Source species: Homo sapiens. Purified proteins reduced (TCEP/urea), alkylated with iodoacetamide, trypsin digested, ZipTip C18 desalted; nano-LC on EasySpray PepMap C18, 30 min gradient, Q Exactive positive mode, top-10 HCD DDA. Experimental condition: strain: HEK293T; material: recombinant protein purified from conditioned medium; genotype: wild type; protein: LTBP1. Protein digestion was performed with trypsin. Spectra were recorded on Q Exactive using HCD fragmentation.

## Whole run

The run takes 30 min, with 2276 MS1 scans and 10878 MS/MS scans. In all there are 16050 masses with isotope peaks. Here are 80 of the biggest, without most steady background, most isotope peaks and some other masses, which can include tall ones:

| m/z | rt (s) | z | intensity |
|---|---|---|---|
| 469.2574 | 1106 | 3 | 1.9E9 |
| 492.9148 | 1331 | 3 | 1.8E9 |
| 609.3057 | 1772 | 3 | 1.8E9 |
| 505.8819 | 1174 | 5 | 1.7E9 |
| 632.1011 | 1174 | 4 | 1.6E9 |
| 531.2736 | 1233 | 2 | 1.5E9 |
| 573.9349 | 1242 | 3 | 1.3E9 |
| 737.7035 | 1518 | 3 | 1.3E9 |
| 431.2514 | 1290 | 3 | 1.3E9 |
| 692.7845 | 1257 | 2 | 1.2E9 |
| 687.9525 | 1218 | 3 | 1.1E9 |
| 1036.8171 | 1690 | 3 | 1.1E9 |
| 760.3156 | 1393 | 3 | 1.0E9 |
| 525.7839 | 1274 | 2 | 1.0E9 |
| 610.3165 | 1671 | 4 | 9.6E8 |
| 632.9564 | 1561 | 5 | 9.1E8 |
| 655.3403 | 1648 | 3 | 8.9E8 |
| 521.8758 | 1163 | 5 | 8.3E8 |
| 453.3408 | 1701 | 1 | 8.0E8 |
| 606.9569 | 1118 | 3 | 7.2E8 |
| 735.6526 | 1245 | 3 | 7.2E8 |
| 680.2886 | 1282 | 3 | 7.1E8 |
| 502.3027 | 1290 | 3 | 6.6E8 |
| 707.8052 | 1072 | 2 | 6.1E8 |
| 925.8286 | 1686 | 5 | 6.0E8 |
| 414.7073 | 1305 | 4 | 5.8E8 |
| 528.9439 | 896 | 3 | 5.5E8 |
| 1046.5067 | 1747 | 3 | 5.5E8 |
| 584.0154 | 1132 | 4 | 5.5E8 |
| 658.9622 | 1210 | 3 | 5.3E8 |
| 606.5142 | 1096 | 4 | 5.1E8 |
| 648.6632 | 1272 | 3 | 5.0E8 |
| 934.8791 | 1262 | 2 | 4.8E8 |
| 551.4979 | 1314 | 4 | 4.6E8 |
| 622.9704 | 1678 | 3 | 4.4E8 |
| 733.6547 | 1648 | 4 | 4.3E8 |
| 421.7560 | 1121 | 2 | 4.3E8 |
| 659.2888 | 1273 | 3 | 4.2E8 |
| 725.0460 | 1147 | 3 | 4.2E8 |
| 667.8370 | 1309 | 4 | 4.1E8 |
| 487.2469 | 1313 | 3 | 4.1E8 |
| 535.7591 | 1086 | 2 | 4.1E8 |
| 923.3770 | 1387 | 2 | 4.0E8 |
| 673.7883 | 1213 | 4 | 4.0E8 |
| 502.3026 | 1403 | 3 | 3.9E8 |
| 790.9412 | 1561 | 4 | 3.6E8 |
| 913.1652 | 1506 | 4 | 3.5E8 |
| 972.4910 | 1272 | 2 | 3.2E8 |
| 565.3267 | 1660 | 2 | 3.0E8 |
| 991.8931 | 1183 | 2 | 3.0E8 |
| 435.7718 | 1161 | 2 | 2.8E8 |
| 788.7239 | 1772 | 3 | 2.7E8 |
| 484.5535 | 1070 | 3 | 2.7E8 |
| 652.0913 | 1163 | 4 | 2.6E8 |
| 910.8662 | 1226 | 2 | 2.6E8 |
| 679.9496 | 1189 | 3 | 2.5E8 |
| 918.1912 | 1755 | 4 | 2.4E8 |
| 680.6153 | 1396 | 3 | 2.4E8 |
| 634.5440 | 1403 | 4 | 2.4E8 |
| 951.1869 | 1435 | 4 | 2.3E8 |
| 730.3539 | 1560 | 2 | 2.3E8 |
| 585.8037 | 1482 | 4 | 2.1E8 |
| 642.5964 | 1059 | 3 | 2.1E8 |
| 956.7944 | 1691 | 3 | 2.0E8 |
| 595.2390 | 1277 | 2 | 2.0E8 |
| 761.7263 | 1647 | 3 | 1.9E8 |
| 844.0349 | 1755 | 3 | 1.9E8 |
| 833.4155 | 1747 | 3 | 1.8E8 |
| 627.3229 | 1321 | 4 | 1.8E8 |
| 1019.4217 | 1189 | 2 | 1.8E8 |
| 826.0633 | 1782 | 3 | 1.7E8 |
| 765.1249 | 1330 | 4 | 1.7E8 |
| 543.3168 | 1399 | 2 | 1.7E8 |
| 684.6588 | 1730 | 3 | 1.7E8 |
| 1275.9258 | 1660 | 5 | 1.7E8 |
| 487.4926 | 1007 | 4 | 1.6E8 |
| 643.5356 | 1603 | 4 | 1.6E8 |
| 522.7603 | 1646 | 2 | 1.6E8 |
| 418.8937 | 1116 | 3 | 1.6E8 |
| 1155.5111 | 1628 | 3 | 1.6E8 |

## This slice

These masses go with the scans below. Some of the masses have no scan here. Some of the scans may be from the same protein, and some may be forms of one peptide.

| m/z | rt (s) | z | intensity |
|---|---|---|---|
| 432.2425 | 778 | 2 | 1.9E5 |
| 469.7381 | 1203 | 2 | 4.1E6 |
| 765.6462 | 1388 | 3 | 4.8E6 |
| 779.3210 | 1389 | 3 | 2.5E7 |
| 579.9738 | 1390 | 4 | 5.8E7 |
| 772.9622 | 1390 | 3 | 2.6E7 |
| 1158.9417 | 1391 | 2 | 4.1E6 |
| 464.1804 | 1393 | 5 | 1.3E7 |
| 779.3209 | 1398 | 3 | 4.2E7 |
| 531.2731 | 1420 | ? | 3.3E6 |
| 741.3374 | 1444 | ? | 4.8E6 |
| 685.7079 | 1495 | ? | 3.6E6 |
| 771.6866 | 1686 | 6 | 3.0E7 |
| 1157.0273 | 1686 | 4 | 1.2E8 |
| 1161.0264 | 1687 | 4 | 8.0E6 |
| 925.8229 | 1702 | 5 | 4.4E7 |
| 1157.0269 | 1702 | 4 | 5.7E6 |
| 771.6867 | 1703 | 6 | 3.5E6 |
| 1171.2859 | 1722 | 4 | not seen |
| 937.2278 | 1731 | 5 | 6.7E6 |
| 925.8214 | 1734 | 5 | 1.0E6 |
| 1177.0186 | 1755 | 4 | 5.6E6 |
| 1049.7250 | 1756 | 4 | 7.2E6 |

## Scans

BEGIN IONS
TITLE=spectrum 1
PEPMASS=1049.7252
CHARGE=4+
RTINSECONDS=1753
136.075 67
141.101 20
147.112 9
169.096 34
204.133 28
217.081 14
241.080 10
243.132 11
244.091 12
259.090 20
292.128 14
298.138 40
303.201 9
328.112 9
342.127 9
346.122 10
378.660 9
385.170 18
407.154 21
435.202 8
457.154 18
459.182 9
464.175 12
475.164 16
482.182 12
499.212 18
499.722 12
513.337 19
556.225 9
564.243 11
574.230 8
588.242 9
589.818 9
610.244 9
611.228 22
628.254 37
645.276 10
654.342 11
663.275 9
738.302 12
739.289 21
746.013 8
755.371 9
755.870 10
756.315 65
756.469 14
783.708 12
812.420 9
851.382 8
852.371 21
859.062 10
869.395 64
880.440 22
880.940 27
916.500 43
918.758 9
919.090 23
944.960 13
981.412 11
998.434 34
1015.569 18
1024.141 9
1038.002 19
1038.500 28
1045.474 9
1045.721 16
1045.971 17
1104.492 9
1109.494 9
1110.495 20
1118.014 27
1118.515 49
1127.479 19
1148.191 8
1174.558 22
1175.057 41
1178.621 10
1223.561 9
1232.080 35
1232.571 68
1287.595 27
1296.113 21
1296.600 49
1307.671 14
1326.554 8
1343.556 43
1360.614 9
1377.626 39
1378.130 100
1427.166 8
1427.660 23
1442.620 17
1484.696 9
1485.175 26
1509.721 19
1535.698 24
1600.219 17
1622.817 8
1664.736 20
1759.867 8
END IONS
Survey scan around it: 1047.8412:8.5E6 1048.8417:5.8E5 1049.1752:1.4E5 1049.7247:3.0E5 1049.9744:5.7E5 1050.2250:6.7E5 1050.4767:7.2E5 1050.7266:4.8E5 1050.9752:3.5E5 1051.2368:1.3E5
Potential peptides: {"PAESNEQIEETDVYQDLC[+57.0215]WEHLSDEYVC[+57.0215]SRPLVGK": "very high"}
Marked peaks: 147.11 (y1), 204.13 (y2), 303.20 (y3), 513.34 (y5), 756.47 (y7), 916.50 (y8), 1015.57 (y9), 1178.62 (y10), 589.82 (y10^2), 1307.67 (y11), 654.34 (y11^2), 1509.72 (y13), 755.37 (y13^2), 1622.82 (y14), 1759.87 (y15), 880.44 (y15^2), 944.96 (y16^2), 1038.00 (y17^2), 1118.01 (y18^2), 1174.56 (y19^2), 1232.08 (y20^2), 1377.63 (y22^2), 918.76 (y22^3), 1427.17 (y23^2), 169.10 (b2), 298.14 (b3), 385.17 (b4), 499.21 (b5), 628.25 (b6), 756.32 (b7), 869.40 (b8), 998.43 (b9), 1127.48 (b10), 1343.56 (b12), 1442.62 (b13), 1109.49 (y18-NH3^2), 1223.56 (y20-NH3^2), 1287.60 (y21-NH3^2), 482.18 (b5-NH3), 610.24 (b6-H2O), 611.23 (b6-NH3), 738.30 (b7-H2O), 739.29 (b7-NH3), 851.38 (b8-H2O), 852.37 (b8-NH3), 981.41 (b9-NH3), 141.10 (a2), 1045.47 (prec-NH3^4), 217.08 (internal-ES), 241.08 (internal-EE-H2O), 243.13 (internal-IE), 244.09 (internal-NE), 259.09 (internal-EE), 292.13 (internal-YQ), 328.11 (internal-ETD-H2O), 346.12 (internal-ETD), 407.15 (internal-YQD), 459.18 (internal-SNEQ), 475.16 (internal-EETD), 136.08 (immonium Y), 755.87 (y13^2 13C), 880.94 (y15^2 13C), 919.09 (y22^3 13C), 1038.50 (y17^2 13C), 1045.72 (prec-NH3^4 13C), 1045.97 (prec-NH3^4 13C2), 1118.52 (y18^2 13C), 1175.06 (y19^2 13C), 1232.57 (y20^2 13C), 1378.13 (y22^2 13C), 1427.66 (y23^2 13C)

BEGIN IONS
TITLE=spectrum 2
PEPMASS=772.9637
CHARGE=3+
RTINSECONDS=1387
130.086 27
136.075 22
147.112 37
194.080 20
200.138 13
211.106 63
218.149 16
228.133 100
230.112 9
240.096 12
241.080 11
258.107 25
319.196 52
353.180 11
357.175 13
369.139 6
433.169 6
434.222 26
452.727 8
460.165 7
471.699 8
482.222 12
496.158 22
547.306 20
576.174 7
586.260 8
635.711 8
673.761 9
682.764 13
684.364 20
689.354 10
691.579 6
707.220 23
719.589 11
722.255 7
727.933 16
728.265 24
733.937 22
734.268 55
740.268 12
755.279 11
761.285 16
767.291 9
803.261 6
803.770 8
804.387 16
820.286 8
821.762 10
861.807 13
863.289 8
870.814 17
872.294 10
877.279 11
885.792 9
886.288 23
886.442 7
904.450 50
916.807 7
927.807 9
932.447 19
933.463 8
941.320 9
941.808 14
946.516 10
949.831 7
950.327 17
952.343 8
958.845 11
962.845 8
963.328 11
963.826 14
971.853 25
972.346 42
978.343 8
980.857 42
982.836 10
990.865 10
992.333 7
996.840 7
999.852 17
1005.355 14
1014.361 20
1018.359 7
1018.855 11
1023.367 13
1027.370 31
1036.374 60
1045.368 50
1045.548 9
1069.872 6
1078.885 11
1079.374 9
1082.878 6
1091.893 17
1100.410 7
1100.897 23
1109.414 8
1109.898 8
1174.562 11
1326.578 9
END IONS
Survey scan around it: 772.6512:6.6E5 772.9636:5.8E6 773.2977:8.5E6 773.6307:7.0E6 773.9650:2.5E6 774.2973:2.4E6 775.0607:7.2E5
Potential peptides: {"VQEGYTC[+57.0215]DC[+57.0215]FDGYHLDTAK plus a calcium ion in place of two protons (+37.947 Da), site not determined": "high"}
Marked peaks: 147.11 (y1), 218.15 (y2), 319.20 (y3), 434.22 (y4), 547.31 (y5), 684.36 (y6), 904.45 (y8), 452.73 (y8^2), 1326.58 (y11), 740.27 (y12^2), 820.29 (y13^2), 870.81 (y14^2), 952.34 (y15^2), 980.86 (y16^2), 1045.37 (y17^2), 1109.41 (y18^2), 228.13 (b2), 357.18 (b3), 885.79 (b14^2), 999.85 (b16^2), 130.09 (y1-NH3), 886.44 (y8-H2O), 861.81 (y14-H2O^2), 971.85 (y16-H2O^2), 972.35 (y16-NH3^2), 1036.37 (y17-H2O^2), 1100.41 (y18-H2O^2), 1100.90 (y18-NH3^2), 211.11 (b2-NH3), 877.28 (b14-NH3^2), 200.14 (a2), 767.29 (prec-NH3^3), 230.11 (internal-QE-CO), 240.10 (internal-QE-H2O), 258.11 (internal-QE), 136.08 (immonium Y)

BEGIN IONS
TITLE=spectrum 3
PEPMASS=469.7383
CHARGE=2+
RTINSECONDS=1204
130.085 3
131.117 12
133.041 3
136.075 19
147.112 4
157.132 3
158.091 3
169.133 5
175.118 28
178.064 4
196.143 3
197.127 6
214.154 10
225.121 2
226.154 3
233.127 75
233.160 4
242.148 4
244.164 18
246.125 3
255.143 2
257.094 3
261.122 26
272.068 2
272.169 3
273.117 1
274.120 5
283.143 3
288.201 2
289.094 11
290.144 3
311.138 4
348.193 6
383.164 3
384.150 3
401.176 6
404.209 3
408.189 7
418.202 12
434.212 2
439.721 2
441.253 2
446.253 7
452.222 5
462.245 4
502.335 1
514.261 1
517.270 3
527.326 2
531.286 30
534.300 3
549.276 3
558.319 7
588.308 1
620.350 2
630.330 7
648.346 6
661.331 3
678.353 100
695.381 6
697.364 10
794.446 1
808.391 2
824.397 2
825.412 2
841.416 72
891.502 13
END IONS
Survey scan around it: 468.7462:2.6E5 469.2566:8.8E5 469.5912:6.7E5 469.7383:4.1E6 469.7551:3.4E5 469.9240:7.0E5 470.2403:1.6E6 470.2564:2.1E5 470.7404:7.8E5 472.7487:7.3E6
Potential peptides: {"PYFIQDR": "very high"}
Marked peaks: 175.12 (y1), 290.14 (y2), 418.20 (y3), 531.29 (y4), 678.35 (y5), 841.42 (y6), 261.12 (b2), 408.19 (b3), 158.09 (y1-NH3), 273.12 (y2-NH3), 401.18 (y3-NH3), 514.26 (y4-NH3), 661.33 (y5-NH3), 824.40 (y6-NH3), 233.13 (a2), 214.15 (internal-IQ-CO), 242.15 (internal-IQ), 283.14 (internal-YF-CO), 311.14 (internal-YF), 136.08 (immonium Y)

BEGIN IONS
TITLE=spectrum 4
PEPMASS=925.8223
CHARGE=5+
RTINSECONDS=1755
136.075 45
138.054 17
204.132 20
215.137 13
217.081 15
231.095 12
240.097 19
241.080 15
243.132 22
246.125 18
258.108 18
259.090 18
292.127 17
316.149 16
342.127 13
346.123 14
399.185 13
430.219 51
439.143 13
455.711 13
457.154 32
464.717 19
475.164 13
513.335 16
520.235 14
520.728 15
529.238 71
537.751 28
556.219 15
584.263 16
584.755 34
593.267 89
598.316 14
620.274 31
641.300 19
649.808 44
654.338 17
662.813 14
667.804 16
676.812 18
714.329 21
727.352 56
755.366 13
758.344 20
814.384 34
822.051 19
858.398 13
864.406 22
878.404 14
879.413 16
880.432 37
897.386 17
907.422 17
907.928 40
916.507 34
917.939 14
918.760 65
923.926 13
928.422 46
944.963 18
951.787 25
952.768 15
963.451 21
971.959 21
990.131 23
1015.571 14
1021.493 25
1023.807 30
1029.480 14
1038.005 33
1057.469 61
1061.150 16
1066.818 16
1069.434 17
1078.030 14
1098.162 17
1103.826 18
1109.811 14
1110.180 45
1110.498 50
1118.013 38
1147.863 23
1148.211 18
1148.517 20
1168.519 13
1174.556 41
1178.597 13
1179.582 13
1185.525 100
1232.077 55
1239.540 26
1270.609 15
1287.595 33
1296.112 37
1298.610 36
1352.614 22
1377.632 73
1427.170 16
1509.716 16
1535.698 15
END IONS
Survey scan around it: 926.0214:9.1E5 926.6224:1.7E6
Compared with scan 1, this peptide measures about 429.20 Da heavier. The peaks in common include scan 1's y16^2, y17^2, y18^2, y19^2, y20^2, y22^2, y22^3 and y23^2. Shifted by that mass: scan 1's b3 to 727.35 (b6 here), b4 to 814.38 (b7 here), b5 to 928.42 (b8 here), b6 to 1057.47 (b9 here), b7 to 1185.53 (b10 here).
Potential peptides: {"C[+57.0215]IRPAESNEQIEETDVYQDLC[+57.0215]WEHLSDEYVC[+57.0215]SRPLVGK": "very high"}
Marked peaks: 204.13 (y2), 513.34 (y5), 916.51 (y8), 1015.57 (y9), 654.34 (y11^2), 1509.72 (y13), 755.37 (y13^2), 880.43 (y15^2), 944.96 (y16^2), 1038.01 (y17^2), 1118.01 (y18^2), 1174.56 (y19^2), 1232.08 (y20^2), 1296.11 (y21^2), 864.41 (y21^3), 1377.63 (y22^2), 918.76 (y22^3), 1427.17 (y23^2), 951.79 (y23^3), 990.13 (y24^3), 1023.81 (y25^3), 1066.82 (y26^3), 430.22 (b3), 598.32 (b5), 727.35 (b6), 814.38 (b7), 928.42 (b8), 464.72 (b8^2), 1057.47 (b9), 529.24 (b9^2), 1185.53 (b10), 593.27 (b10^2), 1298.61 (b11), 649.81 (b11^2), 714.33 (b12^2), 1029.48 (y17-NH3^2), 1287.60 (y21-NH3^2), 399.19 (b7-NH3^2), 455.71 (b8-H2O^2), 520.24 (b9-H2O^2), 520.73 (b9-NH3^2), 1168.52 (b10-NH3), 584.26 (b10-H2O^2), 584.76 (b10-NH3^2), 641.30 (b11-NH3^2), 246.13 (a2), 1270.61 (a11), 215.14 (internal-IE-CO), 217.08 (internal-ES), 231.10 (internal-ET), 240.10 (internal-EQ-H2O), 241.08 (internal-EE-H2O), 243.13 (internal-IE), 258.11 (internal-EQ), 259.09 (internal-EE), 292.13 (internal-YQ), 316.15 (internal-TDV), 346.12 (internal-ETD), 475.16 (internal-EETD), 136.08 (immonium Y)

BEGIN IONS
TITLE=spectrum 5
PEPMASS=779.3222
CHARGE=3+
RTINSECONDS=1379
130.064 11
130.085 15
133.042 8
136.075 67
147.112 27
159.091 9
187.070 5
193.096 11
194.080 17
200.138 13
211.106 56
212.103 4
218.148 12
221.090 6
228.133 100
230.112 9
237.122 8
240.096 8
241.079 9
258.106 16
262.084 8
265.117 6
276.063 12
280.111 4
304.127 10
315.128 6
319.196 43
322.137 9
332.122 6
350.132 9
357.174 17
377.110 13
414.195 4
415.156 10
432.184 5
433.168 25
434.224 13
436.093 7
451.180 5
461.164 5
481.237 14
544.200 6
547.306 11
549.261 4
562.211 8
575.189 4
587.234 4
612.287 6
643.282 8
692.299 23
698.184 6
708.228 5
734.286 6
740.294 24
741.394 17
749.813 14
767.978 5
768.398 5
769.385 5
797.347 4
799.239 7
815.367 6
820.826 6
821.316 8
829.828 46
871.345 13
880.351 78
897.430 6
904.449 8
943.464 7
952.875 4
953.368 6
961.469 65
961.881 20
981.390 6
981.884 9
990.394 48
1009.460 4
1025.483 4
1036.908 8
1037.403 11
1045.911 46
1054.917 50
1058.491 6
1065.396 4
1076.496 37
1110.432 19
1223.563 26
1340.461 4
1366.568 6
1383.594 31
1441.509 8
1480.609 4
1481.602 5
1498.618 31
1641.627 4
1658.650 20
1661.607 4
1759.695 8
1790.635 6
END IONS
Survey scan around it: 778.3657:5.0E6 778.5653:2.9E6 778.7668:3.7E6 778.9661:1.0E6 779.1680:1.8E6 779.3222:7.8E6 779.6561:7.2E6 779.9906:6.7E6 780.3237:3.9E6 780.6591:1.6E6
Relative to scan 2, this peptide measures about 19.08 Da heavier. Shared peaks include that scan's b2, b3, y1, y2, y3, y4 and y5. Moved by the same mass, divided by the ion's charge: scan 2's y12^2 to 749.81, y13^2 to 829.83, y14^2 to 880.35, y15^2 to 961.88, y16^2 to 990.39.
Potential peptides: {"VQEGYTC[+57.0215]DC[+57.0215]FDGYH[+57.0215]LDTAK": "moderate"}
Marked peaks: 147.11 (y1), 218.15 (y2), 319.20 (y3), 434.22 (y4), 547.31 (y5), 904.45 (y7), 961.47 (y8), 481.24 (y8^2), 1076.50 (y9), 1223.56 (y10), 612.29 (y10^2), 1383.59 (y11), 692.30 (y11^2), 1498.62 (y12), 749.81 (y12^2), 1658.65 (y13), 829.83 (y13^2), 1759.70 (y14), 880.35 (y14^2), 961.88 (y15^2), 990.39 (y16^2), 1054.92 (y17^2), 228.13 (b2), 357.17 (b3), 414.20 (b4), 953.37 (b8), 130.09 (y1-NH3), 943.46 (y8-H2O), 1058.49 (y9-H2O), 1366.57 (y11-NH3), 1480.61 (y12-H2O), 1481.60 (y12-NH3), 1641.63 (y13-NH3), 820.83 (y13-H2O^2), 871.35 (y14-H2O^2), 952.88 (y15-H2O^2), 981.39 (y16-H2O^2), 981.88 (y16-NH3^2), 1045.91 (y17-H2O^2), 1110.43 (y18-NH3^2), 211.11 (b2-NH3), 821.32 (b7-NH3), 200.14 (a2), 187.07 (internal-EG), 193.10 (internal-GY-CO), 221.09 (internal-GY), 230.11 (internal-QE-CO), 237.12 (internal-YT-CO), 240.10 (internal-QE-H2O), 258.11 (internal-QE), 262.08 (internal-TC[+57.0215]), 265.12 (internal-YT), 276.06 (internal-C[+57.0215]D), 304.13 (internal-GYT-H2O), 315.13 (internal-QEG), 322.14 (internal-GYT), 332.12 (internal-EGY-H2O), 350.13 (internal-EGY), 377.11 (internal-TC[+57.0215]D), 436.09 (internal-C[+57.0215]DC[+57.0215]), 451.18 (internal-EGYT), 133.04 (immonium C(cam)), 136.08 (immonium Y)

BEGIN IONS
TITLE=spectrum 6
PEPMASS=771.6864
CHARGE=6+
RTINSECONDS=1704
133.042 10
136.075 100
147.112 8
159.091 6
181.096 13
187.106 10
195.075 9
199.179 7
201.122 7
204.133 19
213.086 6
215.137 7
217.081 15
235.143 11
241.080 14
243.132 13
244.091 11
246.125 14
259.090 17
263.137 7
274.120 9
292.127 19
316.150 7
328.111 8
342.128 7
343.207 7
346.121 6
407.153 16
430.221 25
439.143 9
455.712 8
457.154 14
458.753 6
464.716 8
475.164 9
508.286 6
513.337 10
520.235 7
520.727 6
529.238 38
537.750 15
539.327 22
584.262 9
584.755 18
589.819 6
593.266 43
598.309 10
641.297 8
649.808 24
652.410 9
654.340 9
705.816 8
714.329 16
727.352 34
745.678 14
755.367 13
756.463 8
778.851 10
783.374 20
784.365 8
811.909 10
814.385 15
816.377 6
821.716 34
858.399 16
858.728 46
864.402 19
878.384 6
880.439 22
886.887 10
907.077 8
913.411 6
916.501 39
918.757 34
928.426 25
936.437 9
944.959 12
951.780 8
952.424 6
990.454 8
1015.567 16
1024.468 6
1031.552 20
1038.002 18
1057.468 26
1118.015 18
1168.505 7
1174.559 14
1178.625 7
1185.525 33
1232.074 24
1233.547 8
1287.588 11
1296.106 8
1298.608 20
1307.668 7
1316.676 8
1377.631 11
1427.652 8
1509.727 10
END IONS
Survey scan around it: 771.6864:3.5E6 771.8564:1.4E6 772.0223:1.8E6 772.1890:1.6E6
Same neutral mass as scan 4, at another charge. Shared peaks include that scan's y18^2, y19^2, y20^2, y21^2, y21^3, y22^2, y22^3 and y23^3.
Potential peptides: {"C[+57.0215]IRPAESNEQIEETDVYQDLC[+57.0215]WEHLSDEYVC[+57.0215]SRPLVGK": "very high"}
Marked peaks: 147.11 (y1), 204.13 (y2), 513.34 (y5), 756.46 (y7), 916.50 (y8), 458.75 (y8^2), 1015.57 (y9), 508.29 (y9^2), 1178.63 (y10), 589.82 (y10^2), 1307.67 (y11), 654.34 (y11^2), 1509.73 (y13), 755.37 (y13^2), 811.91 (y14^2), 880.44 (y15^2), 944.96 (y16^2), 1038.00 (y17^2), 1118.02 (y18^2), 745.68 (y18^3), 1174.56 (y19^2), 783.37 (y19^3), 1232.07 (y20^2), 821.72 (y20^3), 1296.11 (y21^2), 864.40 (y21^3), 1377.63 (y22^2), 918.76 (y22^3), 951.78 (y23^3), 274.12 (b2), 430.22 (b3), 598.31 (b5), 727.35 (b6), 814.39 (b7), 928.43 (b8), 464.72 (b8^2), 1057.47 (b9), 529.24 (b9^2), 1185.53 (b10), 593.27 (b10^2), 1298.61 (b11), 649.81 (b11^2), 1427.65 (b12), 714.33 (b12^2), 778.85 (b13^2), 886.89 (b15^2), 187.11 (y2-NH3), 652.41 (y6-NH3), 1287.59 (y21-NH3^2), 455.71 (b8-H2O^2), 520.24 (b9-H2O^2), 520.73 (b9-NH3^2), 1168.51 (b10-NH3), 584.26 (b10-H2O^2), 584.76 (b10-NH3^2), 641.30 (b11-NH3^2), 705.82 (b12-NH3^2), 133.04 (a1), 246.13 (a2), 201.12 (internal-LS), 215.14 (internal-IE-CO), 217.08 (internal-ES), 235.14 (internal-VY-CO), 241.08 (internal-EE-H2O), 243.13 (internal-IE), 244.09 (internal-NE), 259.09 (internal-EE), 263.14 (internal-VY), 292.13 (internal-YQ), 316.15 (internal-TDV), 328.11 (internal-ETD-H2O), 346.12 (internal-ETD), 407.15 (internal-YQD), 475.16 (internal-EETD), 136.08 (immonium Y), 159.09 (immonium W)

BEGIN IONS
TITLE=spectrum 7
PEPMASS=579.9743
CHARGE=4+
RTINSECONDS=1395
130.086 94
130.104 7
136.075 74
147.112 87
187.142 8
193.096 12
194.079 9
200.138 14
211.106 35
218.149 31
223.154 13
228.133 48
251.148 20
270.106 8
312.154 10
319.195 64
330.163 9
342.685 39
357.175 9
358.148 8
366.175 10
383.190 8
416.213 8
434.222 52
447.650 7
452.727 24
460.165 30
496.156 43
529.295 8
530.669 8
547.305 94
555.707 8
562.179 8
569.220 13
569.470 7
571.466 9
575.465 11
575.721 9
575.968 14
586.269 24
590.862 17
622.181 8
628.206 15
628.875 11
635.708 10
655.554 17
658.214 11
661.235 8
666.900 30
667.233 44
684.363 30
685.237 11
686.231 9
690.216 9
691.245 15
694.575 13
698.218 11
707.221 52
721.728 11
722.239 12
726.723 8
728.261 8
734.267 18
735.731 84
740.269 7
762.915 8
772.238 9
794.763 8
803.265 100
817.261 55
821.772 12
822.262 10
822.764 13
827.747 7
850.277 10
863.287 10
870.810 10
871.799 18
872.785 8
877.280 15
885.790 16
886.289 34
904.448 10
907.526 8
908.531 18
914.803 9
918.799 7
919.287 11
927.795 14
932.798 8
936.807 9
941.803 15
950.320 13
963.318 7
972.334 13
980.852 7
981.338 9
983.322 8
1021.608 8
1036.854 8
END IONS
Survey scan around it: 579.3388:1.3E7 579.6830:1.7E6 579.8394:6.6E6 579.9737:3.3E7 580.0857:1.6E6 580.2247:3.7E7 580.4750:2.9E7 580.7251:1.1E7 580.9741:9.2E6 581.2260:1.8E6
Same neutral mass as scan 2, at another charge and at about the same time. The peaks in common include scan 2's y4, y5, y6, y8, y8^2, y12^2, y14^2 and y16^2.
Potential peptides: {"VQEGYTC[+57.0215]DC[+57.0215]FDGYHLDTAK plus a calcium ion in place of two protons (+37.947 Da), site not determined": "high"}
Marked peaks: 147.11 (y1), 218.15 (y2), 319.20 (y3), 434.22 (y4), 547.31 (y5), 684.36 (y6), 342.69 (y6^2), 904.45 (y8), 452.73 (y8^2), 740.27 (y12^2), 870.81 (y14^2), 980.85 (y16^2), 228.13 (b2), 357.18 (b3), 885.79 (b14^2), 130.09 (y1-NH3), 416.21 (y4-H2O), 529.30 (y5-H2O), 972.33 (y16-NH3^2), 1036.85 (y17-NH3^2), 211.11 (b2-NH3), 877.28 (b14-NH3^2), 200.14 (a2), 575.47 (prec-H2O^4), 575.72 (prec-NH3^4), 223.15 (internal-HL-CO), 251.15 (internal-HL), 312.15 (internal-LDT-H2O), 330.16 (internal-LDT), 358.15 (internal-GYH), 366.18 (internal-HLD), 136.08 (immonium Y), 575.97 (prec-NH3^4 13C), 886.29 (b14^2 13C)

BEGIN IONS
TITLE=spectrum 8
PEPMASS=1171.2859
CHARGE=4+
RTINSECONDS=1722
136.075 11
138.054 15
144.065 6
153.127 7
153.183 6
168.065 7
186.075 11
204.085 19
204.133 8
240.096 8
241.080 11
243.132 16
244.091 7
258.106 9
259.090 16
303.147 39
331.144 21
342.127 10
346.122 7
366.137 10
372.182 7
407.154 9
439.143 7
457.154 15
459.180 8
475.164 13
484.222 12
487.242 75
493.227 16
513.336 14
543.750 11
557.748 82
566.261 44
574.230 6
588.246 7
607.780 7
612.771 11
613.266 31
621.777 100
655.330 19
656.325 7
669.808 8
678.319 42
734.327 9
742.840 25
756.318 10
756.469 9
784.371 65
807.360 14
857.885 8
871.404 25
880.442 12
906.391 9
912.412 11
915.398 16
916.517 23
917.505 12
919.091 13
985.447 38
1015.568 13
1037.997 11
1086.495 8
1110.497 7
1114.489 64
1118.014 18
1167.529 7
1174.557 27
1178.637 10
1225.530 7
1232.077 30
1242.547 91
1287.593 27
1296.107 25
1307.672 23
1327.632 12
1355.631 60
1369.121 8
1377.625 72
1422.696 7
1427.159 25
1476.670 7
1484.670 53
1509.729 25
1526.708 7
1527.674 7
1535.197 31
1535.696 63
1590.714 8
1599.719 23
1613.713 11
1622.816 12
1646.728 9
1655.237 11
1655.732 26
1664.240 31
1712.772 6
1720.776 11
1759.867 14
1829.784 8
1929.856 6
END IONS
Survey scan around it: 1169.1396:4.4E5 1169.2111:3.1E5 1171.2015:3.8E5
Potential peptides: {"[+57.0215]-C[+57.0215]IRPAESNEQIEETDVYQDLC[+57.0215]WEHLSDEYVC[+57.0215]SRPLVGK": "very low"}
Marked peaks: 204.13 (y2), 513.34 (y5), 756.47 (y7), 1015.57 (y9), 1178.64 (y10), 1307.67 (y11), 1422.70 (y12), 1509.73 (y13), 1622.82 (y14), 1759.87 (y15), 880.44 (y15^2), 1038.00 (y17^2), 1118.01 (y18^2), 1174.56 (y19^2), 1232.08 (y20^2), 1296.11 (y21^2), 1377.63 (y22^2), 1427.16 (y23^2), 1535.20 (y25^2), 1599.72 (y26^2), 1664.24 (y27^2), 1720.78 (y28^2), 331.14 (b2), 487.24 (b3), 655.33 (b5), 784.37 (b6), 871.40 (b7), 985.45 (b8), 493.23 (b8^2), 1114.49 (b9), 557.75 (b9^2), 1242.55 (b10), 621.78 (b10^2), 1355.63 (b11), 678.32 (b11^2), 1484.67 (b12), 742.84 (b12^2), 1613.71 (b13), 807.36 (b13^2), 857.89 (b14^2), 1829.78 (b15), 915.40 (b15^2), 1110.50 (b18^2), 1287.59 (y21-NH3^2), 1369.12 (y22-NH3^2), 1590.71 (y26-H2O^2), 1655.24 (y27-H2O^2), 1655.73 (y27-NH3^2), 484.22 (b8-H2O^2), 1225.53 (b10-NH3), 612.77 (b10-H2O^2), 613.27 (b10-NH3^2), 669.81 (b11-NH3^2), 734.33 (b12-NH3^2), 906.39 (b15-H2O^2), 303.15 (a2), 1086.50 (a9), 1327.63 (a11), 240.10 (internal-EQ-H2O), 241.08 (internal-EE-H2O), 243.13 (internal-IE), 244.09 (internal-NE), 258.11 (internal-EQ), 259.09 (internal-EE), 346.12 (internal-ETD), 407.15 (internal-YQD), 459.18 (internal-SNEQ), 475.16 (internal-EETD), 136.08 (immonium Y), 1535.70 (y25^2 13C)

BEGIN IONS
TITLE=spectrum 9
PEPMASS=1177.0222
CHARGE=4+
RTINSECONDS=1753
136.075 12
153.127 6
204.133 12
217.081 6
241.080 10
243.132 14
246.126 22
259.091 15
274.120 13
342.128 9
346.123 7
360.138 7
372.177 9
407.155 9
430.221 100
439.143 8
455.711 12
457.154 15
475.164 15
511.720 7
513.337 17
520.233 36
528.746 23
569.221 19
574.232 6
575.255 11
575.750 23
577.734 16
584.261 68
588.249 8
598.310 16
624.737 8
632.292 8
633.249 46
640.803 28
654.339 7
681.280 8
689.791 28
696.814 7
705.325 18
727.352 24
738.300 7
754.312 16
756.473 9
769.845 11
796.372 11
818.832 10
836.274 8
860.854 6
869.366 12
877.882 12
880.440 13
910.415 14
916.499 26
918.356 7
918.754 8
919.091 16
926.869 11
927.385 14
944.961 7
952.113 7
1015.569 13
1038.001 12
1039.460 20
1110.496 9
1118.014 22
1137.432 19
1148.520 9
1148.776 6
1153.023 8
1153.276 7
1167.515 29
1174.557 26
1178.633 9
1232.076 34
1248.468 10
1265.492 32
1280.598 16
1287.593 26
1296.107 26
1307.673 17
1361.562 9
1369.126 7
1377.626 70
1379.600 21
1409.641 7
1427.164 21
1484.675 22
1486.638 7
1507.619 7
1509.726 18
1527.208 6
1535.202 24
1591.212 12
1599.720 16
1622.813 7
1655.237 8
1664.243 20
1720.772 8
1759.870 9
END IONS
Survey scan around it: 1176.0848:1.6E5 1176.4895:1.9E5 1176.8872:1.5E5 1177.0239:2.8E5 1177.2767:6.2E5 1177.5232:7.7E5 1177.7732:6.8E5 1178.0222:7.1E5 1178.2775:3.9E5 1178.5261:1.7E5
Against scan 4, the neutral mass is about 79.98 Da heavier. Recurring here: scan 4's y17^2, y18^2, y19^2, y20^2, y21^2, y22^2, y22^3 and y23^2. Shifted by that mass, divided by the ion's charge: scan 4's b9 to 1137.43, b9^2 to 569.22, b10 to 1265.49, b10^2 to 633.25, b11^2 to 689.79.
Potential peptides: {"C[+57.0215]IRPAES[+79.9663]NEQIEETDVYQDLC[+57.0215]WEHLSDEYVC[+57.0215]SRPLVGK": "very high"}
Marked peaks: 204.13 (y2), 513.34 (y5), 756.47 (y7), 916.50 (y8), 1015.57 (y9), 1178.63 (y10), 1307.67 (y11), 654.34 (y11^2), 1509.73 (y13), 1622.81 (y14), 1759.87 (y15), 880.44 (y15^2), 944.96 (y16^2), 1038.00 (y17^2), 1118.01 (y18^2), 1174.56 (y19^2), 1232.08 (y20^2), 1296.11 (y21^2), 1377.63 (y22^2), 918.75 (y22^3), 1427.16 (y23^2), 1484.68 (y24^2), 1535.20 (y25^2), 1599.72 (y26^2), 1664.24 (y27^2), 1720.77 (y28^2), 274.12 (b2), 430.22 (b3), 598.31 (b5), 727.35 (b6), 1137.43 (b9), 569.22 (b9^2), 1265.49 (b10), 633.25 (b10^2), 689.79 (b11^2), 1507.62 (b12), 754.31 (b12^2), 818.83 (b13^2), 926.87 (b15^2), 1287.59 (y21-NH3^2), 1369.13 (y22-NH3^2), 1591.21 (y26-NH3^2), 1655.24 (y27-H2O^2), 796.37 (b7-H3PO4), 910.42 (b8-H3PO4), 455.71 (b8-H3PO4^2), 1039.46 (b9-H3PO4), 520.23 (b9-H3PO4^2), 1167.52 (b10-H3PO4), 1248.47 (b10-NH3), 584.26 (b10-H3PO4^2), 624.74 (b10-NH3^2), 1280.60 (b11-H3PO4), 640.80 (b11-H3PO4^2), 681.28 (b11-NH3^2), 1409.64 (b12-H3PO4), 705.33 (b12-H3PO4^2), 769.85 (b13-H3PO4^2), 877.88 (b15-H3PO4^2), 918.36 (b15-NH3^2), 246.13 (a2), 217.08 (internal-TD), 241.08 (internal-EE-H2O), 243.13 (internal-IE), 259.09 (internal-EE), 342.13 (internal-EET-H2O), 346.12 (internal-ETD), 360.14 (internal-EET), 372.18 (internal-IEE), 407.16 (internal-YQD), 475.16 (internal-EETD), 136.08 (immonium Y), 919.09 (y22^3 13C)

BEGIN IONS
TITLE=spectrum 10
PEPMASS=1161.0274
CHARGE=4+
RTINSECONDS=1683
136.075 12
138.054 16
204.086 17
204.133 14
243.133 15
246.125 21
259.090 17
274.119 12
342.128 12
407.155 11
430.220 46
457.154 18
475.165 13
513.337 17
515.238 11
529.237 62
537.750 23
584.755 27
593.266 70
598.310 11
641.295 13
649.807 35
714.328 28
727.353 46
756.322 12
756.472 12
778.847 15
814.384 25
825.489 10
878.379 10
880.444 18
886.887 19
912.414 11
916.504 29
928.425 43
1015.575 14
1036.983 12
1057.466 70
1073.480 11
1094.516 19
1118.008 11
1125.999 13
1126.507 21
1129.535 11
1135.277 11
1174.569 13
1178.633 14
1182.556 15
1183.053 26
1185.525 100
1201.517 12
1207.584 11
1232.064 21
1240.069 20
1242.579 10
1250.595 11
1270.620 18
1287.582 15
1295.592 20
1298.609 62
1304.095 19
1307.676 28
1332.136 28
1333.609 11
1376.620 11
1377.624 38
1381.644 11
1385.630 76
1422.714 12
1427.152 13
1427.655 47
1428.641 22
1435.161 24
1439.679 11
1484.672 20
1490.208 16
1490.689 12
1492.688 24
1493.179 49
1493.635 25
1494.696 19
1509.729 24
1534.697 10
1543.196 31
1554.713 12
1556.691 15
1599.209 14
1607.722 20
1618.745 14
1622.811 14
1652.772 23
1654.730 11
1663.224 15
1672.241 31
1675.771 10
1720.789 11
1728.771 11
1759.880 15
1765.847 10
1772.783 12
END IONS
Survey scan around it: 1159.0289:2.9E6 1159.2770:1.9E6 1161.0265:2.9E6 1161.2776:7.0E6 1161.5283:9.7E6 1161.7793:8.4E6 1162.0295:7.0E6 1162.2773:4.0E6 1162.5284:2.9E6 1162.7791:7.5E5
Compared with scan 4, this peptide measures about 16.01 Da heavier. The peaks in common include that scan's b11^2, b12^2, y2, y5, y8, y9, y13 and y15^2. Shifted by that mass, divided by the ion's charge: that scan's y18^2 to 1126.00, y19^2 to 1182.56, y20^2 to 1240.07, y21^2 to 1304.10, y22^2 to 1385.63.
Potential peptides: {"C[+57.0215]IRPAESNEQIEETDVYQDLC[+57.0215]W[+15.9949]EHLSDEYVC[+57.0215]SRPLVGK": "moderate"}
Marked peaks: 204.13 (y2), 513.34 (y5), 756.47 (y7), 916.50 (y8), 1015.58 (y9), 1178.63 (y10), 1307.68 (y11), 1422.71 (y12), 1509.73 (y13), 1622.81 (y14), 1759.88 (y15), 880.44 (y15^2), 1126.00 (y18^2), 1182.56 (y19^2), 1240.07 (y20^2), 1304.10 (y21^2), 1385.63 (y22^2), 1435.16 (y23^2), 1492.69 (y24^2), 1543.20 (y25^2), 1607.72 (y26^2), 1672.24 (y27^2), 1728.77 (y28^2), 274.12 (b2), 430.22 (b3), 598.31 (b5), 727.35 (b6), 814.38 (b7), 928.43 (b8), 1057.47 (b9), 529.24 (b9^2), 1185.53 (b10), 593.27 (b10^2), 1298.61 (b11), 649.81 (b11^2), 1427.66 (b12), 714.33 (b12^2), 1556.69 (b13), 778.85 (b13^2), 1772.78 (b15), 886.89 (b15^2), 1036.98 (y17-H2O^2), 1295.59 (y21-NH3^2), 1376.62 (y22-H2O^2), 1534.70 (y25-NH3^2), 1599.21 (y26-NH3^2), 1663.22 (y27-H2O^2), 584.76 (b10-NH3^2), 641.30 (b11-NH3^2), 878.38 (b15-NH3^2), 1073.48 (b18-NH3^2), 246.13 (a2), 1270.62 (a11), 243.13 (internal-IE), 259.09 (internal-EE), 407.16 (internal-YQD), 475.17 (internal-EETD), 136.08 (immonium Y), 1126.51 (y18^2 13C), 1183.05 (y19^2 13C), 1493.18 (y24^2 13C)

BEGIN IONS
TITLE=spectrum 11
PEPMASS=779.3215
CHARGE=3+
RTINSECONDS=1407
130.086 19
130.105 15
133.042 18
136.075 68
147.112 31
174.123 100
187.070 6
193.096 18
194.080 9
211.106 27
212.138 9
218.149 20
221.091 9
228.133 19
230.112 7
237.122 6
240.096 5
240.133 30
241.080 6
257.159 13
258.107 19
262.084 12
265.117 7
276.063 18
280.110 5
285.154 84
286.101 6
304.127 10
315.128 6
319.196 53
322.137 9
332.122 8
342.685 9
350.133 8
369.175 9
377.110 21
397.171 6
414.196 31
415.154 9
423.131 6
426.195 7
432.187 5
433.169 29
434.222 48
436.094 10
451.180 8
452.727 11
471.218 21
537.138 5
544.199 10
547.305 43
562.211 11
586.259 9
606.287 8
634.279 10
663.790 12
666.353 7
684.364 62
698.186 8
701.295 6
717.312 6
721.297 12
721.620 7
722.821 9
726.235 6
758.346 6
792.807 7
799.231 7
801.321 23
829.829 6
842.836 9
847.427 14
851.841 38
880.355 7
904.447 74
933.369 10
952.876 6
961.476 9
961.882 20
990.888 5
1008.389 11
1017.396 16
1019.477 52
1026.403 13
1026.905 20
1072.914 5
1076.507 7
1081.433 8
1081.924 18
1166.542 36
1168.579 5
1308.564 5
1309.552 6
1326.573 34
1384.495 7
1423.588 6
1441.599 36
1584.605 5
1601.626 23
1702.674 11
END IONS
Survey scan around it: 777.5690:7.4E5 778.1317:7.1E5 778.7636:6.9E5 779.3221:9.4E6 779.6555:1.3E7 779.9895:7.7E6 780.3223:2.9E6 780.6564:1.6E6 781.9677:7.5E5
Against scan 2, this peptide measures about 19.07 Da heavier. Recurring here: that scan's y2, y3, y4, y5, y6, y8, y8^2 and y11. Shifted by that mass, divided by the ion's charge: that scan's y15^2 to 961.88 (y16^2 here).
Potential peptides: {"[+57.0215]-VQEGYTC[+57.0215]DC[+57.0215]FDGYHLDTAK": "low"}
Marked peaks: 147.11 (y1), 218.15 (y2), 319.20 (y3), 434.22 (y4), 547.31 (y5), 684.36 (y6), 342.69 (y6^2), 847.43 (y7), 904.45 (y8), 452.73 (y8^2), 1019.48 (y9), 1166.54 (y10), 1326.57 (y11), 663.79 (y11^2), 1441.60 (y12), 721.30 (y12^2), 1601.63 (y13), 801.32 (y13^2), 1702.67 (y14), 851.84 (y14^2), 933.37 (y15^2), 961.88 (y16^2), 1026.40 (y17^2), 285.15 (b2), 414.20 (b3), 471.22 (b4), 634.28 (b5), 130.09 (y1-NH3), 666.35 (y6-H2O), 1308.56 (y11-H2O), 1309.55 (y11-NH3), 1423.59 (y12-H2O), 1584.61 (y13-NH3), 792.81 (y13-NH3^2), 842.84 (y14-H2O^2), 952.88 (y16-H2O^2), 1017.40 (y17-H2O^2), 1081.43 (y18-H2O^2), 1081.92 (y18-NH3^2), 397.17 (b3-NH3), 717.31 (b6-H2O), 257.16 (a2), 606.29 (a5), 187.07 (internal-EG), 193.10 (internal-GY-CO), 221.09 (internal-GY), 230.11 (internal-QE-CO), 237.12 (internal-YT-CO), 240.10 (internal-QE-H2O), 258.11 (internal-QE), 262.08 (internal-TC[+57.0215]), 265.12 (internal-YT), 276.06 (internal-C[+57.0215]D), 304.13 (internal-GYT-H2O), 315.13 (internal-QEG), 322.14 (internal-GYT), 332.12 (internal-EGY-H2O), 350.13 (internal-EGY), 377.11 (internal-TC[+57.0215]D), 423.13 (internal-DC[+57.0215]F), 436.09 (internal-C[+57.0215]DC[+57.0215]), 451.18 (internal-EGYT), 537.14 (internal-TC[+57.0215]DC[+57.0215]), 133.04 (immonium C(cam)), 136.08 (immonium Y), 1026.91 (y17^2 13C)

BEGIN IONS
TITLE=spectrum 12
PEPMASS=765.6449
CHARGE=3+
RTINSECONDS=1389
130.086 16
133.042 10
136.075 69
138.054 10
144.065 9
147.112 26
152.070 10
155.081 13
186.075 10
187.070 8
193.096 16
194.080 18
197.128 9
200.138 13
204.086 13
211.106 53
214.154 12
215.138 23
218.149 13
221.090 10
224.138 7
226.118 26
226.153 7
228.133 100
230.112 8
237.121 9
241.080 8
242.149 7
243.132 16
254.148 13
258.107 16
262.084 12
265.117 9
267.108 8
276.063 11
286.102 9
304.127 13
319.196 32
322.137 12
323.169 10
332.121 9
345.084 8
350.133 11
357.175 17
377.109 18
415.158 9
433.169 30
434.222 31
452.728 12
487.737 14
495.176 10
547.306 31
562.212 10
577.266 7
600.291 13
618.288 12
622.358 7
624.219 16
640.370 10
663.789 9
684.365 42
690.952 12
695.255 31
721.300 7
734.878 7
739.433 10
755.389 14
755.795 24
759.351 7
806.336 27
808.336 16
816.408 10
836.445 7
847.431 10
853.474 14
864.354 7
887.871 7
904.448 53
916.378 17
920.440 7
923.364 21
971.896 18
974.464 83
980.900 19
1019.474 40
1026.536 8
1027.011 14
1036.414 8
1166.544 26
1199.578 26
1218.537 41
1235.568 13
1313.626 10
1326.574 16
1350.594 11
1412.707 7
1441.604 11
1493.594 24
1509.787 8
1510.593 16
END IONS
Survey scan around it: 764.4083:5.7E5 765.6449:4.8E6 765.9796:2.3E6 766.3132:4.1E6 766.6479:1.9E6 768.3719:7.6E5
Potential peptides: not identified

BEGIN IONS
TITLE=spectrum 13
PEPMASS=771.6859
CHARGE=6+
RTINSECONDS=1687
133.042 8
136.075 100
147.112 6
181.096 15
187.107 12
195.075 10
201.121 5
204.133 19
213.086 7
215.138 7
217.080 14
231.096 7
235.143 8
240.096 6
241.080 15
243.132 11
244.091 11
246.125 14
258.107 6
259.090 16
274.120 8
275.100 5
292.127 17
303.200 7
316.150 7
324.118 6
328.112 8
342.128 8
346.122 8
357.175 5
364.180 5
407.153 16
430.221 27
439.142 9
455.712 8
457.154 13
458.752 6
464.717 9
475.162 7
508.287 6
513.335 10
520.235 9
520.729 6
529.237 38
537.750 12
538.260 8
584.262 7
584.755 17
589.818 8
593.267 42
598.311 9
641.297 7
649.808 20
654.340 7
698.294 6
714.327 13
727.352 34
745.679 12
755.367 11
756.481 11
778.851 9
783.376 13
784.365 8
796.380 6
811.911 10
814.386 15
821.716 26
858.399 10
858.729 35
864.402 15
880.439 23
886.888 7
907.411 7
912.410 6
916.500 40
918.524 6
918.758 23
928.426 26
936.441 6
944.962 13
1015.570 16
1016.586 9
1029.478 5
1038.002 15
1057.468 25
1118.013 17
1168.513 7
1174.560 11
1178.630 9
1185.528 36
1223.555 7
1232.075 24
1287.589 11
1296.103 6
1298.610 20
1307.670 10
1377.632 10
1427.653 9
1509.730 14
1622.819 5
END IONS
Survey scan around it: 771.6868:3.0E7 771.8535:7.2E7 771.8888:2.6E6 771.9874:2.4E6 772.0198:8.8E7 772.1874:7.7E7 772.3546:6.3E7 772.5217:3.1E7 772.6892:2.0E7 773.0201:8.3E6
The same precursor as scan 6 and at about the same time. The peaks in common include scan 6's y19^2, y19^3, y20^2, y20^3, y21^2, y21^3, y22^2 and y22^3.
Potential peptides: {"C[+57.0215]IRPAESNEQIEETDVYQDLC[+57.0215]WEHLSDEYVC[+57.0215]SRPLVGK": "very high"}
Marked peaks: 147.11 (y1), 204.13 (y2), 303.20 (y3), 513.34 (y5), 916.50 (y8), 458.75 (y8^2), 1015.57 (y9), 508.29 (y9^2), 1178.63 (y10), 589.82 (y10^2), 1307.67 (y11), 654.34 (y11^2), 1509.73 (y13), 755.37 (y13^2), 1622.82 (y14), 811.91 (y14^2), 880.44 (y15^2), 944.96 (y16^2), 1038.00 (y17^2), 1118.01 (y18^2), 745.68 (y18^3), 1174.56 (y19^2), 783.38 (y19^3), 1232.08 (y20^2), 821.72 (y20^3), 1296.10 (y21^2), 864.40 (y21^3), 1377.63 (y22^2), 918.76 (y22^3), 274.12 (b2), 430.22 (b3), 598.31 (b5), 727.35 (b6), 364.18 (b6^2), 814.39 (b7), 928.43 (b8), 464.72 (b8^2), 1057.47 (b9), 529.24 (b9^2), 1185.53 (b10), 593.27 (b10^2), 1298.61 (b11), 649.81 (b11^2), 1427.65 (b12), 714.33 (b12^2), 778.85 (b13^2), 886.89 (b15^2), 187.11 (y2-NH3), 1029.48 (y17-NH3^2), 1223.56 (y20-NH3^2), 1287.59 (y21-NH3^2), 796.38 (b7-H2O), 455.71 (b8-H2O^2), 520.24 (b9-H2O^2), 520.73 (b9-NH3^2), 584.26 (b10-H2O^2), 584.76 (b10-NH3^2), 641.30 (b11-NH3^2), 133.04 (a1), 246.13 (a2), 201.12 (internal-LS), 213.09 (internal-ET-H2O), 215.14 (internal-IE-CO), 217.08 (internal-ES), 231.10 (internal-ET), 240.10 (internal-EQ-H2O), 241.08 (internal-EE-H2O), 243.13 (internal-IE), 244.09 (internal-NE), 258.11 (internal-EQ), 259.09 (internal-EE), 292.13 (internal-YQ), 316.15 (internal-TDV), 328.11 (internal-ETD-H2O), 346.12 (internal-ETD), 357.18 (internal-QDL), 407.15 (internal-YQD), 475.16 (internal-EETD), 136.08 (immonium Y)

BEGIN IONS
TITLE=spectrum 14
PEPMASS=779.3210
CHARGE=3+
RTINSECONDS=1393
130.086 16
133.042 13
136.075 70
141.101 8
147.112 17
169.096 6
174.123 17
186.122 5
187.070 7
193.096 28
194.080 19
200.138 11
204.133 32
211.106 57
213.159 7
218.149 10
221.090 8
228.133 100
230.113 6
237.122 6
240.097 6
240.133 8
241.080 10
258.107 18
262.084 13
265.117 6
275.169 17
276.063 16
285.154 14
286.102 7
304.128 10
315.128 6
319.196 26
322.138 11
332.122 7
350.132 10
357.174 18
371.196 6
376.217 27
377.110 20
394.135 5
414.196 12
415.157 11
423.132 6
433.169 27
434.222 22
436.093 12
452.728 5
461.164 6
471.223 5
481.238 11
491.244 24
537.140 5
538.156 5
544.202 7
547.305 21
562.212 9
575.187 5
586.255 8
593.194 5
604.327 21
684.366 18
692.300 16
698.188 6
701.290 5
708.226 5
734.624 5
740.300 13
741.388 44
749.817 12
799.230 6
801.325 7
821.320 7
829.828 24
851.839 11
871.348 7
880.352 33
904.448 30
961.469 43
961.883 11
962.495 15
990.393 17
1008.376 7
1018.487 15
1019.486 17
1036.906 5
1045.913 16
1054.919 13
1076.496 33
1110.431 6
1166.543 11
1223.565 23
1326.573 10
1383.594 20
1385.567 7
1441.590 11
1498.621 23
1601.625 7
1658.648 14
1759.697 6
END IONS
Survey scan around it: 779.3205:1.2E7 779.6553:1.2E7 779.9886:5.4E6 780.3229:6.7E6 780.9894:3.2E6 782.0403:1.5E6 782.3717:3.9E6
Against scan 2, the neutral mass is about 19.07 Da heavier. The peaks in common include that scan's b2, b3, y1, y2, y3, y4 and y5. Shifted by that mass, divided by the ion's charge: that scan's y12^2 to 749.82, y13^2 to 829.83, y14^2 to 880.35, y15^2 to 961.88, y16^2 to 990.39.
Potential peptides: {"VQEGYTC[+57.0215]DC[+57.0215]FDGYH[+57.0215]LDTAK": "moderate", "VQEGYTC[+57.0215]DC[+57.0215]FDGYHLD[+57.0215]TAK": "very low"}
Positional isomers that this scan does not fully resolve.
Marked peaks under the best match: 147.11 (y1), 218.15 (y2), 319.20 (y3), 434.22 (y4), 547.31 (y5), 741.39 (y6), 371.20 (y6^2), 904.45 (y7), 452.73 (y7^2), 961.47 (y8), 481.24 (y8^2), 1076.50 (y9), 1223.57 (y10), 1383.59 (y11), 692.30 (y11^2), 1498.62 (y12), 749.82 (y12^2), 1658.65 (y13), 829.83 (y13^2), 1759.70 (y14), 880.35 (y14^2), 961.88 (y15^2), 990.39 (y16^2), 1054.92 (y17^2), 228.13 (b2), 357.17 (b3), 414.20 (b4), 130.09 (y1-NH3), 871.35 (y14-H2O^2), 1045.91 (y17-H2O^2), 1110.43 (y18-NH3^2), 211.11 (b2-NH3), 200.14 (a2), 187.07 (internal-EG), 193.10 (internal-GY-CO), 221.09 (internal-GY), 230.11 (internal-QE-CO), 237.12 (internal-YT-CO), 240.10 (internal-QE-H2O), 258.11 (internal-QE), 262.08 (internal-TC[+57.0215]), 265.12 (internal-YT), 276.06 (internal-C[+57.0215]D), 304.13 (internal-GYT-H2O), 315.13 (internal-QEG), 322.14 (internal-GYT), 332.12 (internal-EGY-H2O), 350.13 (internal-EGY), 377.11 (internal-TC[+57.0215]D), 423.13 (internal-DC[+57.0215]F), 436.09 (internal-C[+57.0215]DC[+57.0215]), 537.14 (internal-TC[+57.0215]DC[+57.0215]), 538.16 (internal-DC[+57.0215]FD), 586.26 (internal-YH[+57.0215]LD), 133.04 (immonium C(cam)), 136.08 (immonium Y)

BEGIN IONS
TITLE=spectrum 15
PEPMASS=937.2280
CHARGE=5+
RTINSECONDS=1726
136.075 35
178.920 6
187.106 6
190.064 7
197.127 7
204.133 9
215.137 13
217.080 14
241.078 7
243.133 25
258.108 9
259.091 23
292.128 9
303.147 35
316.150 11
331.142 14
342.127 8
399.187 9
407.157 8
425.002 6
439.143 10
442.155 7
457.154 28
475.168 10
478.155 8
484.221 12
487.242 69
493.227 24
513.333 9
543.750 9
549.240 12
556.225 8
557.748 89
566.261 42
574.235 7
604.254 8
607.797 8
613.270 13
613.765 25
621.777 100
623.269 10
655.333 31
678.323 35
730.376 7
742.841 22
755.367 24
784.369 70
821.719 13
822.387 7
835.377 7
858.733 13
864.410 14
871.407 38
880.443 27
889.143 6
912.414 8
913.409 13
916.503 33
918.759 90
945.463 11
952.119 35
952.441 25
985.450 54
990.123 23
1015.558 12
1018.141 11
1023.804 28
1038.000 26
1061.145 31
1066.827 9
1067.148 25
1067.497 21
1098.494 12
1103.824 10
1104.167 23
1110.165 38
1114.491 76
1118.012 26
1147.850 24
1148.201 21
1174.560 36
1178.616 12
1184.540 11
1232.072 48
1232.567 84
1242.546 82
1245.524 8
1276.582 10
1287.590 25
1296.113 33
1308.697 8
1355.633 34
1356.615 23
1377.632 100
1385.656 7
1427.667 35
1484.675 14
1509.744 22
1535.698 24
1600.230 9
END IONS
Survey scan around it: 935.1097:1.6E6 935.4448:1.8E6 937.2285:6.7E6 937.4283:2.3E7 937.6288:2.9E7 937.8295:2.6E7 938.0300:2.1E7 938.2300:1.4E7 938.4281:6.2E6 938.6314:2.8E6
Against scan 4, this peptide measures about 57.03 Da heavier. Recurring here: scan 4's y20^2, y21^2, y21^3, y22^2, y22^3, y24^3, y25^3 and y26^3. Shifted by that mass: scan 4's b3 to 487.24, b5 to 655.33, b6 to 784.37, b7 to 871.41, b8 to 985.45.
Potential peptides: {"[+57.0215]-C[+57.0215]IRPAESNEQIEETDVYQDLC[+57.0215]WEHLSDEYVC[+57.0215]SRPLVGK": "low"}
Marked peaks: 204.13 (y2), 513.33 (y5), 916.50 (y8), 1015.56 (y9), 1178.62 (y10), 1509.74 (y13), 755.37 (y13^2), 880.44 (y15^2), 1038.00 (y17^2), 1118.01 (y18^2), 1174.56 (y19^2), 1232.07 (y20^2), 821.72 (y20^3), 1296.11 (y21^2), 864.41 (y21^3), 1377.63 (y22^2), 918.76 (y22^3), 990.12 (y24^3), 1023.80 (y25^3), 1066.83 (y26^3), 331.14 (b2), 487.24 (b3), 655.33 (b5), 784.37 (b6), 871.41 (b7), 985.45 (b8), 493.23 (b8^2), 1114.49 (b9), 557.75 (b9^2), 1242.55 (b10), 621.78 (b10^2), 1355.63 (b11), 678.32 (b11^2), 1484.68 (b12), 742.84 (b12^2), 187.11 (y2-NH3), 1287.59 (y21-NH3^2), 484.22 (b8-H2O^2), 549.24 (b9-NH3^2), 613.27 (b10-NH3^2), 190.06 (a1), 303.15 (a2), 215.14 (internal-IE-CO), 217.08 (internal-ES), 243.13 (internal-IE), 258.11 (internal-EQ), 259.09 (internal-EE), 292.13 (internal-YQ), 316.15 (internal-TDV), 407.16 (internal-YQD), 475.17 (internal-EETD), 136.08 (immonium Y), 1232.57 (y20^2 13C)

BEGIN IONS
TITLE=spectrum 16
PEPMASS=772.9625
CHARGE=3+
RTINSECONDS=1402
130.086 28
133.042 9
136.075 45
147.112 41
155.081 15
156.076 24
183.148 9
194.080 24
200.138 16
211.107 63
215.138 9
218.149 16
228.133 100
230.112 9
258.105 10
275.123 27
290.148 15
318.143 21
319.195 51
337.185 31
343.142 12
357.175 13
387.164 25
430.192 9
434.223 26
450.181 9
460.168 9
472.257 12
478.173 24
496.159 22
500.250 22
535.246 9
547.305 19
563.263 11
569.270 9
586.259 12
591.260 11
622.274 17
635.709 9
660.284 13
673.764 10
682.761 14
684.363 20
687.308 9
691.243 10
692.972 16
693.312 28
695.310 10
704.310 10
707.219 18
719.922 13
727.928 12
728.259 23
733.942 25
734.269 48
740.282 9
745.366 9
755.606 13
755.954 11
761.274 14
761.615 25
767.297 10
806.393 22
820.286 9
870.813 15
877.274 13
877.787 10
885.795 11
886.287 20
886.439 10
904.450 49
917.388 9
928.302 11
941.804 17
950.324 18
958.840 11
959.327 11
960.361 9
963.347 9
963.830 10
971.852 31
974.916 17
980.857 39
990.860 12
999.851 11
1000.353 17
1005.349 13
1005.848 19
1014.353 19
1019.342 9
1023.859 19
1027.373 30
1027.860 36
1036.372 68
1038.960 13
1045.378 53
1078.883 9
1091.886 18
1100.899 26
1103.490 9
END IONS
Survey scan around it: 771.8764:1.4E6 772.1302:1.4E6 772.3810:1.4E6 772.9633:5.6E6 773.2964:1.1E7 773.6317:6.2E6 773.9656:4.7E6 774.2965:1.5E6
The same neutral mass as scan 7, at another charge and at about the same time. Shared peaks include that scan's y3, y4, y5, y6, y8, y12^2, y14^2 and y16^2.
Potential peptides: {"VQEGYTC[+57.0215]DC[+57.0215]FDGYHLDTAK with a calcium ion in place of two protons (+37.947 Da); the site is not settled": "high"}
Marked peaks: 147.11 (y1), 218.15 (y2), 319.20 (y3), 434.22 (y4), 547.31 (y5), 684.36 (y6), 904.45 (y8), 740.28 (y12^2), 820.29 (y13^2), 870.81 (y14^2), 980.86 (y16^2), 1045.38 (y17^2), 228.13 (b2), 357.18 (b3), 885.80 (b14^2), 999.85 (b16^2), 130.09 (y1-NH3), 886.44 (y8-H2O), 971.85 (y16-H2O^2), 1036.37 (y17-H2O^2), 1100.90 (y18-NH3^2), 211.11 (b2-NH3), 877.27 (b14-NH3^2), 200.14 (a2), 230.11 (internal-QE-CO), 258.11 (internal-QE), 133.04 (immonium C(cam)), 136.08 (immonium Y), 1000.35 (b16^2 13C)

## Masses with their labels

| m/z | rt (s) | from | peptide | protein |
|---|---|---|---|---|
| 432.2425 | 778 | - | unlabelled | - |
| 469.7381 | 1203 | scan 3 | PYFIQDR | LTBP1 |
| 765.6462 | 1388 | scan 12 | unlabelled | - |
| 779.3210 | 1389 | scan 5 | VQEGYTC[+57.0215]DC[+57.0215]FDGYH[+57.0215]LDTAK (uncertain) | LTBP1, if the peptide is right |
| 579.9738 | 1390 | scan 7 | VQEGYTC[+57.0215]DC[+57.0215]FDGYHLDTAK plus a calcium ion in place of two protons (+37.947 Da), site not determined | LTBP1 |
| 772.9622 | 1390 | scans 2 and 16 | VQEGYTC[+57.0215]DC[+57.0215]FDGYHLDTAK and a calcium ion in place of two protons (+37.947 Da), position not fixed by the fragments | LTBP1 |
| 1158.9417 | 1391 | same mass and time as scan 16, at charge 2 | VQEGYTC[+57.0215]DC[+57.0215]FDGYHLDTAK, carrying a calcium ion in place of two protons (+37.947 Da) at an undetermined site | LTBP1 |
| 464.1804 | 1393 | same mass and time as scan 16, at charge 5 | VQEGYTC[+57.0215]DC[+57.0215]FDGYHLDTAK with a calcium ion in place of two protons (+37.947 Da) (unlocalised) | LTBP1 |
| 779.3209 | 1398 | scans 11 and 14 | VQEGYTC[+57.0215]DC[+57.0215]FDGYH[+57.0215]LDTAK (uncertain) | LTBP1, if the peptide is right |
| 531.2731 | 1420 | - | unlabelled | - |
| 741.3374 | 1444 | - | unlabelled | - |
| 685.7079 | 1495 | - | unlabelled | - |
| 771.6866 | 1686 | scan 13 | C[+57.0215]IRPAESNEQIEETDVYQDLC[+57.0215]WEHLSDEYVC[+57.0215]SRPLVGK | LTBP1 |
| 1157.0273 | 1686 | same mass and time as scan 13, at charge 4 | C[+57.0215]IRPAESNEQIEETDVYQDLC[+57.0215]WEHLSDEYVC[+57.0215]SRPLVGK | LTBP1 |
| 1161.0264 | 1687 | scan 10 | C[+57.0215]IRPAESNEQIEETDVYQDLC[+57.0215]W[+15.9949]EHLSDEYVC[+57.0215]SRPLVGK (uncertain) | LTBP1, if the peptide is right |
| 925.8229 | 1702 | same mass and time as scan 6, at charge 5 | C[+57.0215]IRPAESNEQIEETDVYQDLC[+57.0215]WEHLSDEYVC[+57.0215]SRPLVGK | LTBP1 |
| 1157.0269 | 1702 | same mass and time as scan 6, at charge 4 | C[+57.0215]IRPAESNEQIEETDVYQDLC[+57.0215]WEHLSDEYVC[+57.0215]SRPLVGK | LTBP1 |
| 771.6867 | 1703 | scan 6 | C[+57.0215]IRPAESNEQIEETDVYQDLC[+57.0215]WEHLSDEYVC[+57.0215]SRPLVGK | LTBP1 |
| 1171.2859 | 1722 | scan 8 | [+57.0215]-C[+57.0215]IRPAESNEQIEETDVYQDLC[+57.0215]WEHLSDEYVC[+57.0215]SRPLVGK (only a guess) | LTBP1, if the peptide is right |
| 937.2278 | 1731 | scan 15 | [+57.0215]-C[+57.0215]IRPAESNEQIEETDVYQDLC[+57.0215]WEHLSDEYVC[+57.0215]SRPLVGK (uncertain) | LTBP1, if the peptide is right |
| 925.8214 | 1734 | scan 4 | C[+57.0215]IRPAESNEQIEETDVYQDLC[+57.0215]WEHLSDEYVC[+57.0215]SRPLVGK | LTBP1 |
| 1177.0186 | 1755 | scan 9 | C[+57.0215]IRPAES[+79.9663]NEQIEETDVYQDLC[+57.0215]WEHLSDEYVC[+57.0215]SRPLVGK | LTBP1 |
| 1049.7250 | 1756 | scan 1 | PAESNEQIEETDVYQDLC[+57.0215]WEHLSDEYVC[+57.0215]SRPLVGK | LTBP1 |

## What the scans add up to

- Scans 1, 2, 3, 4, 6, 7, 9, 13 and 16: 4 peptides of Latent-transforming growth factor beta-binding protein 1 (LTBP1, Q14766). These scans cover residues 1506-1543, 1606-1612 and 1639-1657 of its 1721 residues. Scans 5, 8, 10, 11, 14 and 15 may belong here too.